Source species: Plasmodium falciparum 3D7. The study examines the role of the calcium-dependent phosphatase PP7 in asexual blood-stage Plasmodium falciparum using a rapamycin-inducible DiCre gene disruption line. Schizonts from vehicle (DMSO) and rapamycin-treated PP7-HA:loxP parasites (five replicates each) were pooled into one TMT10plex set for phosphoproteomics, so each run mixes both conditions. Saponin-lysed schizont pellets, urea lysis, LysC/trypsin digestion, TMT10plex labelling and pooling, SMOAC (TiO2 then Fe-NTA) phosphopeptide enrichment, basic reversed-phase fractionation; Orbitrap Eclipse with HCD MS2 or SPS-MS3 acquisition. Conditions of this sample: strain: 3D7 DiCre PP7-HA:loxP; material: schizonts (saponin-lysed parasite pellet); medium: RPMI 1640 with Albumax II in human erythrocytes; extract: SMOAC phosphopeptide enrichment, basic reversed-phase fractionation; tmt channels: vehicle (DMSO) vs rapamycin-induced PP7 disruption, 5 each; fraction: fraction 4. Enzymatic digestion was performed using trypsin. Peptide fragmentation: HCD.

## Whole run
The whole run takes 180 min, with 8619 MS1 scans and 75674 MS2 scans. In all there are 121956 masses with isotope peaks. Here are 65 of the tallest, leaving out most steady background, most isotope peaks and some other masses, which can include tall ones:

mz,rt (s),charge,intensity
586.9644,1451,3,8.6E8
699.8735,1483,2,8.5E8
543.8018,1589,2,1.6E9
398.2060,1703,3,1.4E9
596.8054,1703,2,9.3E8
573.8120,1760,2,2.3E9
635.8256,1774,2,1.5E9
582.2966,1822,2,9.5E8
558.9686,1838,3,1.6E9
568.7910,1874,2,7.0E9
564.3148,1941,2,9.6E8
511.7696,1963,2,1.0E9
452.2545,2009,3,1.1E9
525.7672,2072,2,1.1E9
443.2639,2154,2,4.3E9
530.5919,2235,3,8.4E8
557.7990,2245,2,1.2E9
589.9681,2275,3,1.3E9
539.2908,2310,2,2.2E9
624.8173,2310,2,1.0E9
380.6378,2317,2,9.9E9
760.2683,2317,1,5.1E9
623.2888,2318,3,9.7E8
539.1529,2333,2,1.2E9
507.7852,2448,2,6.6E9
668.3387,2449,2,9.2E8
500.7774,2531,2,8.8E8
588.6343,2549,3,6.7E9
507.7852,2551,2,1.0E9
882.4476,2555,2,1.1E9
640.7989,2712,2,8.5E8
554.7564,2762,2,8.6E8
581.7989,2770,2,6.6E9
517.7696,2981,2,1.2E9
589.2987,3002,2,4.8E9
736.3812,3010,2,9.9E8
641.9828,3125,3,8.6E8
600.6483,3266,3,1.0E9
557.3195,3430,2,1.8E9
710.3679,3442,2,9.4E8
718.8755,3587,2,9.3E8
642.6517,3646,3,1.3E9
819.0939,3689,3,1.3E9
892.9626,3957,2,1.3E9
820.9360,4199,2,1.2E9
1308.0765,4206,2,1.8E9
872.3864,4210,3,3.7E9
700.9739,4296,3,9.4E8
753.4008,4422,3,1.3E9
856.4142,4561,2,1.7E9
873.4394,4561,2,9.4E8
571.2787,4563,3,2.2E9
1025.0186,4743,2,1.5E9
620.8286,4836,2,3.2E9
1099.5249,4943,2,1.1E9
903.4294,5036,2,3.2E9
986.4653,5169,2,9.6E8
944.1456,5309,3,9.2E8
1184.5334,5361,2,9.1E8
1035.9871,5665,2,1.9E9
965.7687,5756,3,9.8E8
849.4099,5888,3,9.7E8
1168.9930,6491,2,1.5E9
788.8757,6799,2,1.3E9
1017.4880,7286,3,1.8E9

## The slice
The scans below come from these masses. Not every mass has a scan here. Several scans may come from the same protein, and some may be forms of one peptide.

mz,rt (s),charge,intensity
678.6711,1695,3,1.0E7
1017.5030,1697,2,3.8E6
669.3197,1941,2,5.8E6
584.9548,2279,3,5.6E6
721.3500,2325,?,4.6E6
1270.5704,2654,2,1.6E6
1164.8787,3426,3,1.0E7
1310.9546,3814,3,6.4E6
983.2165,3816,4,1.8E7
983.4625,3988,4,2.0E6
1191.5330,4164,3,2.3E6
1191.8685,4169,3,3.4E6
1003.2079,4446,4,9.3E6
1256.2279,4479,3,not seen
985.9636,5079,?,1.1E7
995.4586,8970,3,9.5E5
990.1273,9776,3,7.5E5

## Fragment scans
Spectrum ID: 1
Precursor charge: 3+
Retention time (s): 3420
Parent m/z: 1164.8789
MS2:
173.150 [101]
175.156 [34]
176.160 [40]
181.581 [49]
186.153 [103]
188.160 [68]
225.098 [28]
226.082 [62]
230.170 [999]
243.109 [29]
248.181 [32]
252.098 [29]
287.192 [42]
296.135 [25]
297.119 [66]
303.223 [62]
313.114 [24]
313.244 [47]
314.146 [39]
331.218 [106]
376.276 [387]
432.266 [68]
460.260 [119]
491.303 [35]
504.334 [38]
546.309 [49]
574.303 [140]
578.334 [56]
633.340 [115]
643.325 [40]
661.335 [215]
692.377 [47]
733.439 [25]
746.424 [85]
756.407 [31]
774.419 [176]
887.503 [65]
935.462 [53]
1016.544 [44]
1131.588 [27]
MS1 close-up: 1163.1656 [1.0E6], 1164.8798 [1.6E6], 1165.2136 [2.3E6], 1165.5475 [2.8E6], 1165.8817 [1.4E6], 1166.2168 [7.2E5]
First choice: [TMT6plex]-TENSLLENNSNENK[TMT6plex]S[Phospho]ETDNENSDK[TMT6plex] [about even, 40%] or [TMT6plex]-TENSLLENNS[Phospho]NENK[TMT6plex]SETDNENSDK[TMT6plex] [less likely, 30%] or [TMT6plex]-TENSLLENNSNENK[TMT6plex]SET[Phospho]DNENSDK[TMT6plex] [less likely, 25%]
Source protein: Tetratricopeptide repeat protein, putative (PF3D7_1241900, Q8I510)
Interpreted peaks for the first candidate: y1 (376.276) | y2 (491.303) | y3 (578.334) | y4 (692.377) | y6 (935.462) | b1 (331.218) | b2 (460.260) | b3 (574.303) | b4 (661.335) | b5 (774.419) | b6 (887.503) | b7 (1016.544) | b4-H2O (643.325) | b5-H2O (756.407) | a1 (303.223) | a2 (432.266) | a3 (546.309) | a4 (633.340) | a5 (746.424) | whole tag (230.170)

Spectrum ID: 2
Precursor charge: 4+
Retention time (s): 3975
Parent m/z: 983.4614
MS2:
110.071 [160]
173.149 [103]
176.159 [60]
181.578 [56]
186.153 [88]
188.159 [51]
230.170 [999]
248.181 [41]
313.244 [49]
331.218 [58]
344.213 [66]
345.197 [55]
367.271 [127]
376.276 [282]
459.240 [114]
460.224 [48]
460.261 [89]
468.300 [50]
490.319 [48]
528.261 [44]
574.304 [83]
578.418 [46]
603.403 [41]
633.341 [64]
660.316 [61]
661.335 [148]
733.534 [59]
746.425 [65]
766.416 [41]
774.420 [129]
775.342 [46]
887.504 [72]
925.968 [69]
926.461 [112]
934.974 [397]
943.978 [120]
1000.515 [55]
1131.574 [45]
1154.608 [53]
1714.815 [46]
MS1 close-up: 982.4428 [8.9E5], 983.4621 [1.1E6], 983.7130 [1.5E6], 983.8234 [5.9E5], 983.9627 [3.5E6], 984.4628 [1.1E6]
First choice: [TMT6plex]-TENSLLEN[Deamidated]NSNENK[TMT6plex]S[Phospho]ET[Phospho]DNENSDK[TMT6plex]K[TMT6plex] [more likely than not, 70%]
Source protein: Tetratricopeptide repeat protein, putative (PF3D7_1241900, Q8I510), if the peptide is right
Interpreted peaks: y1 (376.276) | y2 (733.534) | y2++ (367.271) | y4++ (468.300) | b1 (331.218) | b2 (460.261) | b3 (574.304) | b4 (661.335) | b5 (774.420) | b6 (887.504) | b8 (1131.574) | a4 (633.341) | a5 (746.425) | whole tag (230.170)

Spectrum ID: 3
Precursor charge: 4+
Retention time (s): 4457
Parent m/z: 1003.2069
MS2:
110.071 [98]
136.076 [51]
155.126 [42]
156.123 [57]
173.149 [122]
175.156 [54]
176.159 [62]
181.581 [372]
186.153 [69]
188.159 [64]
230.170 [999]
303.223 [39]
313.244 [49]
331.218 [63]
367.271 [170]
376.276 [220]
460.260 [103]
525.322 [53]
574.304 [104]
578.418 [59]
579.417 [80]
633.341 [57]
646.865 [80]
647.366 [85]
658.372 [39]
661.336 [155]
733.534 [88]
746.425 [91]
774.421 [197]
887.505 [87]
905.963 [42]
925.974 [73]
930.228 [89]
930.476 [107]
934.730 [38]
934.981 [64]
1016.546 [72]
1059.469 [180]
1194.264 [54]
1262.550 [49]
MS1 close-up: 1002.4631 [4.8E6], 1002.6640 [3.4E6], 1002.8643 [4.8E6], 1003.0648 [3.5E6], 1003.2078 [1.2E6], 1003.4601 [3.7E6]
First choice: [TMT6plex]-TENSLLENNS[Phospho]NENK[TMT6plex]S[Phospho]ET[Phospho]DNENSDK[TMT6plex]K[TMT6plex] [more likely than not, 75%]
Source protein: Tetratricopeptide repeat protein, putative (PF3D7_1241900, Q8I510), if the peptide is right
Interpreted peaks: y1 (376.276) | y2 (733.534) | y2++ (367.271) | y5++ (525.322) | y7++ (646.865) | b1 (331.218) | b2 (460.260) | b3 (574.304) | b4 (661.336) | b5 (774.421) | b6 (887.505) | b7 (1016.546) | a1 (303.223) | a4 (633.341) | a5 (746.425) | whole tag (230.170) | y7++ isotope (647.366)

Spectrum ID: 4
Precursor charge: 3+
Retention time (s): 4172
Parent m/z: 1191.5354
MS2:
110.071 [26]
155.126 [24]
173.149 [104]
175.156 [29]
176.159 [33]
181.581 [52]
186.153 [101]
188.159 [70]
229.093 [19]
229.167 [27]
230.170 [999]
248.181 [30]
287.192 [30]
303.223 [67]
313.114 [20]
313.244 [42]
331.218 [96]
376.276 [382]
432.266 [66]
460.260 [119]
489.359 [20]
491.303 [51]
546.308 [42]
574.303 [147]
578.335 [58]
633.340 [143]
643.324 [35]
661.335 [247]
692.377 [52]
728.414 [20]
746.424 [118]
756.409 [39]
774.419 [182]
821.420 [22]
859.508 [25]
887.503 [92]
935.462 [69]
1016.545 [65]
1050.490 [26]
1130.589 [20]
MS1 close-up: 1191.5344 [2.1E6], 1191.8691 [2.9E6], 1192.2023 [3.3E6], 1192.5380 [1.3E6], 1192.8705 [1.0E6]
First choice: [TMT6plex]-TENSLLENNS[Phospho]NENK[TMT6plex]S[Phospho]ETDNENSDK[TMT6plex] [about even, 50%] or [TMT6plex]-TENSLLENNS[Phospho]NENK[TMT6plex]SET[Phospho]DNENSDK[TMT6plex] [less likely, 25%] or [TMT6plex]-TENSLLENNSNENK[TMT6plex]S[Phospho]ET[Phospho]DNENSDK[TMT6plex] [less likely, 25%]
Source protein: Tetratricopeptide repeat protein, putative (PF3D7_1241900, Q8I510)
Interpreted peaks for the first candidate: y1 (376.276) | y2 (491.303) | y3 (578.335) | y4 (692.377) | y5 (821.420) | y6 (935.462) | y7 (1050.490) | b1 (331.218) | b2 (460.260) | b3 (574.303) | b4 (661.335) | b5 (774.419) | b6 (887.503) | b7 (1016.545) | b8 (1130.589) | b4-H2O (643.324) | b5-H2O (756.409) | a1 (303.223) | a2 (432.266) | a3 (546.308) | a4 (633.340) | a5 (746.424) | a6 (859.508) | internal NN (229.093) | whole tag (230.170)

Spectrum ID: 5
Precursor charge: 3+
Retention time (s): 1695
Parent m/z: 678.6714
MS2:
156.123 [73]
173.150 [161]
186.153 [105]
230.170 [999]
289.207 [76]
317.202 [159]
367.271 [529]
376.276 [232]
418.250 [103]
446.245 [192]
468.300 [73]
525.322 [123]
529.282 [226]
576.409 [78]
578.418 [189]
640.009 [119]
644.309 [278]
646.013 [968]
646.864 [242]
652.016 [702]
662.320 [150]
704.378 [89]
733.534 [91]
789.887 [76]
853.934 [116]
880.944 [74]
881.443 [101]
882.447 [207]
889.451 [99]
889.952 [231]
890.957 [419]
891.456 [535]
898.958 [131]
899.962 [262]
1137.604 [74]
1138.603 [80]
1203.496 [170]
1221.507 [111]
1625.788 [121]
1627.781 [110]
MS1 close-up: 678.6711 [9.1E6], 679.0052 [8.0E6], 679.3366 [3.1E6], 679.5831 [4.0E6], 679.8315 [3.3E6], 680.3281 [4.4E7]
First choice: [TMT6plex]-SET[Phospho]DNENSDK[TMT6plex]K[TMT6plex] [almost certain, 99%]
Source protein: Tetratricopeptide repeat protein, putative (PF3D7_1241900, Q8I510)
Interpreted peaks: y1 (376.276) | y2 (733.534) | y2++ (367.271) | y4++ (468.300) | y5++ (525.322) | y7++ (646.864) | y8++ (704.378) | b1 (317.202) | b2 (446.245) | b3-H3PO4 (529.282) | b4-H3PO4 (644.309) | b9-H3PO4 (1203.496) | a1 (289.207) | a2 (418.250) | parent-H3PO4+++ (646.013) | whole tag (230.170)

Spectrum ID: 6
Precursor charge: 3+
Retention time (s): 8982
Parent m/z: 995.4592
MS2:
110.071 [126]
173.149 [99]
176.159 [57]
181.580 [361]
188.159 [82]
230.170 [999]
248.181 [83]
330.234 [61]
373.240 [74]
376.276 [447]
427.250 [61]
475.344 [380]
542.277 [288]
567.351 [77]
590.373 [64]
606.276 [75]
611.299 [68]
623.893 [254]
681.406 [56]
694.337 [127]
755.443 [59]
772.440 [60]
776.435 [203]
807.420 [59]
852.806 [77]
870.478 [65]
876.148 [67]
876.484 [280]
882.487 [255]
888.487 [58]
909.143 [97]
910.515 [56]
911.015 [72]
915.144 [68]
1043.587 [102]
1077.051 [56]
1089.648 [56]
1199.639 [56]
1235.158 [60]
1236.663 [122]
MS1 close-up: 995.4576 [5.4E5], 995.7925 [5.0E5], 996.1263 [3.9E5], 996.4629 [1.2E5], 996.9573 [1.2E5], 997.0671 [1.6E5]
First choice: [TMT6plex]-M[Oxidation]NDS[Phospho]T[Phospho]IES[Phospho]IFDIK[TMT6plex]GEDVK[TMT6plex] [highly likely, 95%]
Source protein: Tetratricopeptide repeat protein, putative (PF3D7_1241900, Q8I510)
Interpreted peaks: y1 (376.276) | y2 (475.344) | y3 (590.373) | y5 (776.435) | y6++ (567.351) | y7++ (623.893) | y8++ (681.406) | b3 (606.276) | y12-H3PO4++ (910.515) | b2-CH4SO (427.250) | b3-CH4SO (542.277) | whole tag (230.170) | y12-H3PO4++ isotope (911.015)

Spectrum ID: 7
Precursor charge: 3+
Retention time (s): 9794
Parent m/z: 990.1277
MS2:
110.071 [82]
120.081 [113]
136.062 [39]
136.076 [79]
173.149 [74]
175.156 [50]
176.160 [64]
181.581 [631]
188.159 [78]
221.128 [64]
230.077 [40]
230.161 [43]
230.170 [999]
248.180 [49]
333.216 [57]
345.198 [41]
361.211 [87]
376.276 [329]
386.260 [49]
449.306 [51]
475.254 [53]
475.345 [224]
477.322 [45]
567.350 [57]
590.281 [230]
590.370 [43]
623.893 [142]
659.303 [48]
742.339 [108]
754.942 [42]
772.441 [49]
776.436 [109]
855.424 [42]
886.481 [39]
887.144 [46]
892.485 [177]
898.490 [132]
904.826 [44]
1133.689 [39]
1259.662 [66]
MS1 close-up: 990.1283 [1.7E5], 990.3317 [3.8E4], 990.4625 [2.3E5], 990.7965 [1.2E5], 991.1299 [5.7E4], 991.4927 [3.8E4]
Against scan 6, this peptide measures about 15.99 Da lighter. Recurring here: that scan's y1, y2, y3, y5, y6++ and y7++. Moved by the same mass: scan 6's b3 to 590.281.
First choice: [TMT6plex]-MNDS[Phospho]T[Phospho]IES[Phospho]IFDIK[TMT6plex]GEDVK[TMT6plex] [highly likely, 95%]
Source protein: Tetratricopeptide repeat protein, putative (PF3D7_1241900, Q8I510)
Interpreted peaks: y1 (376.276) | y2 (475.345) | y3 (590.370) | y5 (776.436) | y6 (1133.689) | y6++ (567.350) | y7++ (623.893) | y9++ (754.942) | b1 (361.211) | b2 (475.254) | b3 (590.281) | b4-H3PO4 (659.303) | a1 (333.216) | imm. F (120.081) | whole tag (230.170)

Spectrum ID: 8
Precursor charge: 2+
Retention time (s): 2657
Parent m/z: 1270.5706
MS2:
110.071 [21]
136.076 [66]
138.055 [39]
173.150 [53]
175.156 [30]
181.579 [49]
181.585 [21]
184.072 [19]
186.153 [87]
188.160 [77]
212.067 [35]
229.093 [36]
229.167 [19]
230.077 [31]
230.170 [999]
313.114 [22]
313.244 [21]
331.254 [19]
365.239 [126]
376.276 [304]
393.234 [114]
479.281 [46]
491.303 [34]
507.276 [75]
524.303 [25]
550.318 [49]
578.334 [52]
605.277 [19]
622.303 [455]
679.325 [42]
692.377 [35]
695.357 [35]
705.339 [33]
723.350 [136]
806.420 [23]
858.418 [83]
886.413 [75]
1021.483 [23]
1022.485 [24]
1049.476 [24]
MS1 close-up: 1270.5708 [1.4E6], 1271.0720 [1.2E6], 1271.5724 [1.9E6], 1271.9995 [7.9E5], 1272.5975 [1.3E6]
First choice: [TMT6plex]-YNDTYYNNDNNNNNSDK[TMT6plex] [almost certain, 99%]
Source protein: Tetratricopeptide repeat protein, putative (PF3D7_1241900, Q8I510)
Interpreted peaks: y1 (376.276) | y2 (491.303) | y3 (578.334) | y4 (692.377) | y5 (806.420) | b1 (393.234) | b2 (507.276) | b3 (622.303) | b4 (723.350) | b5 (886.413) | b6 (1049.476) | b3-NH3 (605.277) | b4-H2O (705.339) | a1 (365.239) | a2 (479.281) | a4 (695.357) | a5 (858.418) | a6 (1021.483) | internal NN (229.093) | internal ND (230.077) | imm. Y (136.076) | whole tag (230.170) | a6 isotope (1022.485)

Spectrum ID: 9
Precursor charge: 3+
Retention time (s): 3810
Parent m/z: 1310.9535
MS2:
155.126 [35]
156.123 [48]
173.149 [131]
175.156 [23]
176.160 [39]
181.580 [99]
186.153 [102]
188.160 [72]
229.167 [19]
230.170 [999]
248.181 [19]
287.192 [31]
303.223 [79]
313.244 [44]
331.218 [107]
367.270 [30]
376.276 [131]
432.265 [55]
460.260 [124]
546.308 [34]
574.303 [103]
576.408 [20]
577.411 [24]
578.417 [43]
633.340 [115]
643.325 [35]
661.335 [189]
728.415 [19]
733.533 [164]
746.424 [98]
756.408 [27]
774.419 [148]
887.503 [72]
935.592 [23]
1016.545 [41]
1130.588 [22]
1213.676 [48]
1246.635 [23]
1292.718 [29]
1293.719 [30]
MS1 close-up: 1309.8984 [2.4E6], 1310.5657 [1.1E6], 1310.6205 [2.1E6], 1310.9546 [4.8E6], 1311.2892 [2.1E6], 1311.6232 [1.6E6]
First choice: [TMT6plex]-TENSLLENNS[Phospho]NENK[TMT6plex]S[Phospho]ETDNENSDK[TMT6plex]K[TMT6plex] selected as M+1 [about even, 45%] or [TMT6plex]-TENSLLENNS[Phospho]NENK[TMT6plex]SET[Phospho]DNENSDK[TMT6plex]K[TMT6plex] selected as M+1 [less likely, 30%] or [TMT6plex]-TENSLLENNSNENK[TMT6plex]S[Phospho]ET[Phospho]DNENSDK[TMT6plex]K[TMT6plex] selected as M+1 [less likely, 20%]
Source protein: Tetratricopeptide repeat protein, putative (PF3D7_1241900, Q8I510)
Interpreted peaks for the first candidate: y1 (376.276) | y2 (733.533) | y2++ (367.270) | y4 (935.592) | y7 (1292.718) | b1 (331.218) | b2 (460.260) | b3 (574.303) | b4 (661.335) | b5 (774.419) | b6 (887.503) | b7 (1016.545) | b8 (1130.588) | b4-H2O (643.325) | b5-H2O (756.408) | a1 (303.223) | a2 (432.265) | a3 (546.308) | a4 (633.340) | a5 (746.424) | whole tag (230.170) | y7 isotope (1293.719)

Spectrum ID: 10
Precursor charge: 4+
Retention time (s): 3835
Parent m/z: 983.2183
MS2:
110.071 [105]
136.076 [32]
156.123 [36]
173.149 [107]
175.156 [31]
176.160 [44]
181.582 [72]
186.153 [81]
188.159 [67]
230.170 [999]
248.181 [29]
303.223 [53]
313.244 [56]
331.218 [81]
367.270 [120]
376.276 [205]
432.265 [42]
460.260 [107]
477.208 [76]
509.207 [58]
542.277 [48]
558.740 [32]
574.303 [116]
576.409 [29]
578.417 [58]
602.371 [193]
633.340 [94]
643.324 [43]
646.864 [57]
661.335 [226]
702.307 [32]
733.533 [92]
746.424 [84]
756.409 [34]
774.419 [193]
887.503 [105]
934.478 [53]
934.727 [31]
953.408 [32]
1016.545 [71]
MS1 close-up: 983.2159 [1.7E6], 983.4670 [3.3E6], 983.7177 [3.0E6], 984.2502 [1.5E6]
First choice: [TMT6plex]-TENSLLENNS[Phospho]NENK[TMT6plex]S[Phospho]ETDNENSDK[TMT6plex]K[TMT6plex] [less likely, 35%] or [TMT6plex]-TENSLLENNS[Phospho]NENK[TMT6plex]SET[Phospho]DNENSDK[TMT6plex]K[TMT6plex] [less likely, 20%] or [TMT6plex]-TENSLLENNSNENK[TMT6plex]S[Phospho]ET[Phospho]DNENSDK[TMT6plex]K[TMT6plex] [less likely, 20%]
Source protein: Tetratricopeptide repeat protein, putative (PF3D7_1241900, Q8I510), if the peptide is right
Interpreted peaks for the first candidate: y1 (376.276) | y2 (733.533) | y2++ (367.270) | y7++ (646.864) | b1 (331.218) | b2 (460.260) | b3 (574.303) | b4 (661.335) | b5 (774.419) | b6 (887.503) | b7 (1016.545) | b4-H2O (643.324) | b5-H2O (756.409) | a1 (303.223) | a2 (432.265) | a4 (633.340) | a5 (746.424) | whole tag (230.170)

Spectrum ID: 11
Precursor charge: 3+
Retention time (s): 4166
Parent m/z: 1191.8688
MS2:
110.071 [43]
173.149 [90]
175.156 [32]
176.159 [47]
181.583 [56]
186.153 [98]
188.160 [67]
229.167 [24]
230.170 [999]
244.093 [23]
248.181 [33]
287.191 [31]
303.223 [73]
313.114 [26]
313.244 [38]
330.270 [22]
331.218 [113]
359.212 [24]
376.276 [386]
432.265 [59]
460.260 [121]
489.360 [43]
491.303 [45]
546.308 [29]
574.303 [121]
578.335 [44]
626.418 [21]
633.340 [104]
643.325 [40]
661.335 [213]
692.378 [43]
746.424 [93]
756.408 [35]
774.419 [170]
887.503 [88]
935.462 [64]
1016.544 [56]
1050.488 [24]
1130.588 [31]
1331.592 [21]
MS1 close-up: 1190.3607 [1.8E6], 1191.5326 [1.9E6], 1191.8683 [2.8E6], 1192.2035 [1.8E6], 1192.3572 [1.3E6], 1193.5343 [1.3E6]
First choice: [TMT6plex]-TENSLLENNS[Phospho]NENK[TMT6plex]S[Phospho]ETDNENSDK[TMT6plex] selected as M+1 [about even, 45%] or [TMT6plex]-TENSLLENNS[Phospho]NENK[TMT6plex]SET[Phospho]DNENSDK[TMT6plex] selected as M+1 [less likely, 25%] or [TMT6plex]-TENSLLENNSNENK[TMT6plex]S[Phospho]ET[Phospho]DNENSDK[TMT6plex] selected as M+1 [less likely, 25%]
Source protein: Tetratricopeptide repeat protein, putative (PF3D7_1241900, Q8I510)
Interpreted peaks for the first candidate: y1 (376.276) | y2 (491.303) | y3 (578.335) | y4 (692.378) | y6 (935.462) | y7 (1050.488) | b1 (331.218) | b2 (460.260) | b3 (574.303) | b4 (661.335) | b5 (774.419) | b6 (887.503) | b7 (1016.544) | b8 (1130.588) | b4-H2O (643.325) | b5-H2O (756.408) | a1 (303.223) | a2 (432.265) | a3 (546.308) | a4 (633.340) | a5 (746.424) | internal EN (244.093) | whole tag (230.170)

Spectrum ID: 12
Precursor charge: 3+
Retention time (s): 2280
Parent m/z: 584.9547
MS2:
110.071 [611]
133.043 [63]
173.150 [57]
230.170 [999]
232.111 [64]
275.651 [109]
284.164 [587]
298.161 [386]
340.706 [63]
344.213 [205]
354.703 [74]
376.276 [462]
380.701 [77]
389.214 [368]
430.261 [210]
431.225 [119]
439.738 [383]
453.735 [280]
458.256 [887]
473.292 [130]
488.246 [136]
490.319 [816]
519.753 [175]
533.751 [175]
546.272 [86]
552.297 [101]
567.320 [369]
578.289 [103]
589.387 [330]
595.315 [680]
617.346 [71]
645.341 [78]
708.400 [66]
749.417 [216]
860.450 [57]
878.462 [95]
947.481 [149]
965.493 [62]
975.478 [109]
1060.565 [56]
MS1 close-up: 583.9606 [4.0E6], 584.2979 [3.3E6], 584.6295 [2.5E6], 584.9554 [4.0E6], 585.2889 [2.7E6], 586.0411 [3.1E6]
First choice: [TMT6plex]-NNHLS[Phospho]EC[Carbamidomethyl]VNK[TMT6plex] [almost certain, 99%]
Source protein: Tetratricopeptide repeat protein, putative (PF3D7_1241900, Q8I510)
Interpreted peaks: y1 (376.276) | y2 (490.319) | y3 (589.387) | y4 (749.417) | y5 (878.462) | y5++ (439.738) | b1 (344.213) | b2 (458.256) | b3 (595.315) | b3++ (298.161) | b4 (708.400) | b4++ (354.703) | y2-NH3 (473.292) | y5-H2O (860.450) | y5-NH3++ (431.225) | y6-H3PO4 (947.481) | y7-H3PO4 (1060.565) | b3-NH3 (578.289) | b5-H3PO4++ (389.214) | b6-H3PO4++ (453.735) | b7-H3PO4++ (533.751) | a2 (430.261) | a3 (567.320) | parent-H3PO4+++ (552.297) | imm. H (110.071) | imm. C(cam) (133.043) | whole tag (230.170)

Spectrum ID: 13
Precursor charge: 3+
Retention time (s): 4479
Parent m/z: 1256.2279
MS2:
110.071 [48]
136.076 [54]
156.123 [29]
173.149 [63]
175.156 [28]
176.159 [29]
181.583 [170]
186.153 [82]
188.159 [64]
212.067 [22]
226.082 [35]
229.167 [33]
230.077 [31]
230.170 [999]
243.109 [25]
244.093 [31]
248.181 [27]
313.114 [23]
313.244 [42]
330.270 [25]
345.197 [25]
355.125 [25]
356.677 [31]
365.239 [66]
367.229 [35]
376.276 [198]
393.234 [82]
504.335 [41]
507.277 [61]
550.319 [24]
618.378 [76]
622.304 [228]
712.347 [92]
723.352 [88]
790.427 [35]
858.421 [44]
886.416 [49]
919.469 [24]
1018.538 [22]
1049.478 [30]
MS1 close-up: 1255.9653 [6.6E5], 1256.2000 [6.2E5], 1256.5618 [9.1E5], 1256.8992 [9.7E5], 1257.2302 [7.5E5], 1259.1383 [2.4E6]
Against scan 8, the neutral mass is about 1226.54 Da heavier. Shared peaks include that scan's b1, b2, b3, b4, b5, b6 and y1.
First choice: [TMT6plex]-YNDTYYNNDNNNNNS[Phospho]DK[TMT6plex]FVEGDNQK[TMT6plex] [highly likely, 95%]
Source protein: Tetratricopeptide repeat protein, putative (PF3D7_1241900, Q8I510)
Interpreted peaks: y1 (376.276) | y2 (504.335) | y3 (618.378) | y5 (790.427) | y6 (919.469) | y7 (1018.538) | b1 (393.234) | b2 (507.277) | b3 (622.304) | b4 (723.352) | b5 (886.416) | b6 (1049.478) | a1 (365.239) | a5 (858.421) | imm. Y (136.076) | whole tag (230.170)

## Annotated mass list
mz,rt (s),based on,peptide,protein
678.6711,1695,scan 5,[TMT6plex]-SET[Phospho]DNENSDK[TMT6plex]K[TMT6plex],"Tetratricopeptide repeat protein, putative (Q8I510)"
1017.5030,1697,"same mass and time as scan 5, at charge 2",[TMT6plex]-SET[Phospho]DNENSDK[TMT6plex]K[TMT6plex],"Tetratricopeptide repeat protein, putative (Q8I510)"
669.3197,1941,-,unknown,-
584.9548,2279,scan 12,[TMT6plex]-NNHLS[Phospho]EC[Carbamidomethyl]VNK[TMT6plex],"Tetratricopeptide repeat protein, putative (Q8I510)"
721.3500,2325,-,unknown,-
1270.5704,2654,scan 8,[TMT6plex]-YNDTYYNNDNNNNNSDK[TMT6plex],"Tetratricopeptide repeat protein, putative (Q8I510)"
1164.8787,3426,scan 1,[TMT6plex]-TENSLLENNSNENK[TMT6plex]S[Phospho]ETDNENSDK[TMT6plex] (site uncertain),"Tetratricopeptide repeat protein, putative (Q8I510)"
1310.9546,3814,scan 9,[TMT6plex]-TENSLLENNS[Phospho]NENK[TMT6plex]S[Phospho]ETDNENSDK[TMT6plex]K[TMT6plex] selected as M+1 (site uncertain),"Tetratricopeptide repeat protein, putative (Q8I510)"
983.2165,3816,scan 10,[TMT6plex]-TENSLLENNS[Phospho]NENK[TMT6plex]S[Phospho]ETDNENSDK[TMT6plex]K[TMT6plex] (only a guess),"Tetratricopeptide repeat protein, putative (Q8I510), if the peptide is right"
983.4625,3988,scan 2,[TMT6plex]-TENSLLEN[Deamidated]NSNENK[TMT6plex]S[Phospho]ET[Phospho]DNENSDK[TMT6plex]K[TMT6plex] (uncertain),"Tetratricopeptide repeat protein, putative (Q8I510), if the peptide is right"
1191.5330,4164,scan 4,[TMT6plex]-TENSLLENNS[Phospho]NENK[TMT6plex]S[Phospho]ETDNENSDK[TMT6plex] (site uncertain),"Tetratricopeptide repeat protein, putative (Q8I510)"
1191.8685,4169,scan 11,[TMT6plex]-TENSLLENNS[Phospho]NENK[TMT6plex]S[Phospho]ETDNENSDK[TMT6plex] selected as M+1 (site uncertain),"Tetratricopeptide repeat protein, putative (Q8I510)"
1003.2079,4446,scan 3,[TMT6plex]-TENSLLENNS[Phospho]NENK[TMT6plex]S[Phospho]ET[Phospho]DNENSDK[TMT6plex]K[TMT6plex] (uncertain),"Tetratricopeptide repeat protein, putative (Q8I510), if the peptide is right"
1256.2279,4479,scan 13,[TMT6plex]-YNDTYYNNDNNNNNS[Phospho]DK[TMT6plex]FVEGDNQK[TMT6plex],"Tetratricopeptide repeat protein, putative (Q8I510)"
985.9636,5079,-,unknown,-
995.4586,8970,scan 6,[TMT6plex]-M[Oxidation]NDS[Phospho]T[Phospho]IES[Phospho]IFDIK[TMT6plex]GEDVK[TMT6plex],"Tetratricopeptide repeat protein, putative (Q8I510)"
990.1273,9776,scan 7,[TMT6plex]-MNDS[Phospho]T[Phospho]IES[Phospho]IFDIK[TMT6plex]GEDVK[TMT6plex],"Tetratricopeptide repeat protein, putative (Q8I510)"

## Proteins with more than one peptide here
- Scans 1, 4, 5, 6, 7, 8, 9, 11, 12 and 13: 7 peptides of Tetratricopeptide repeat protein, putative (PF3D7_1241900, Q8I510). These scans cover residues 174-198, 203-220, 342-351 and 469-493 of its 676 residues. Scans 2, 3 and 10 may belong here too.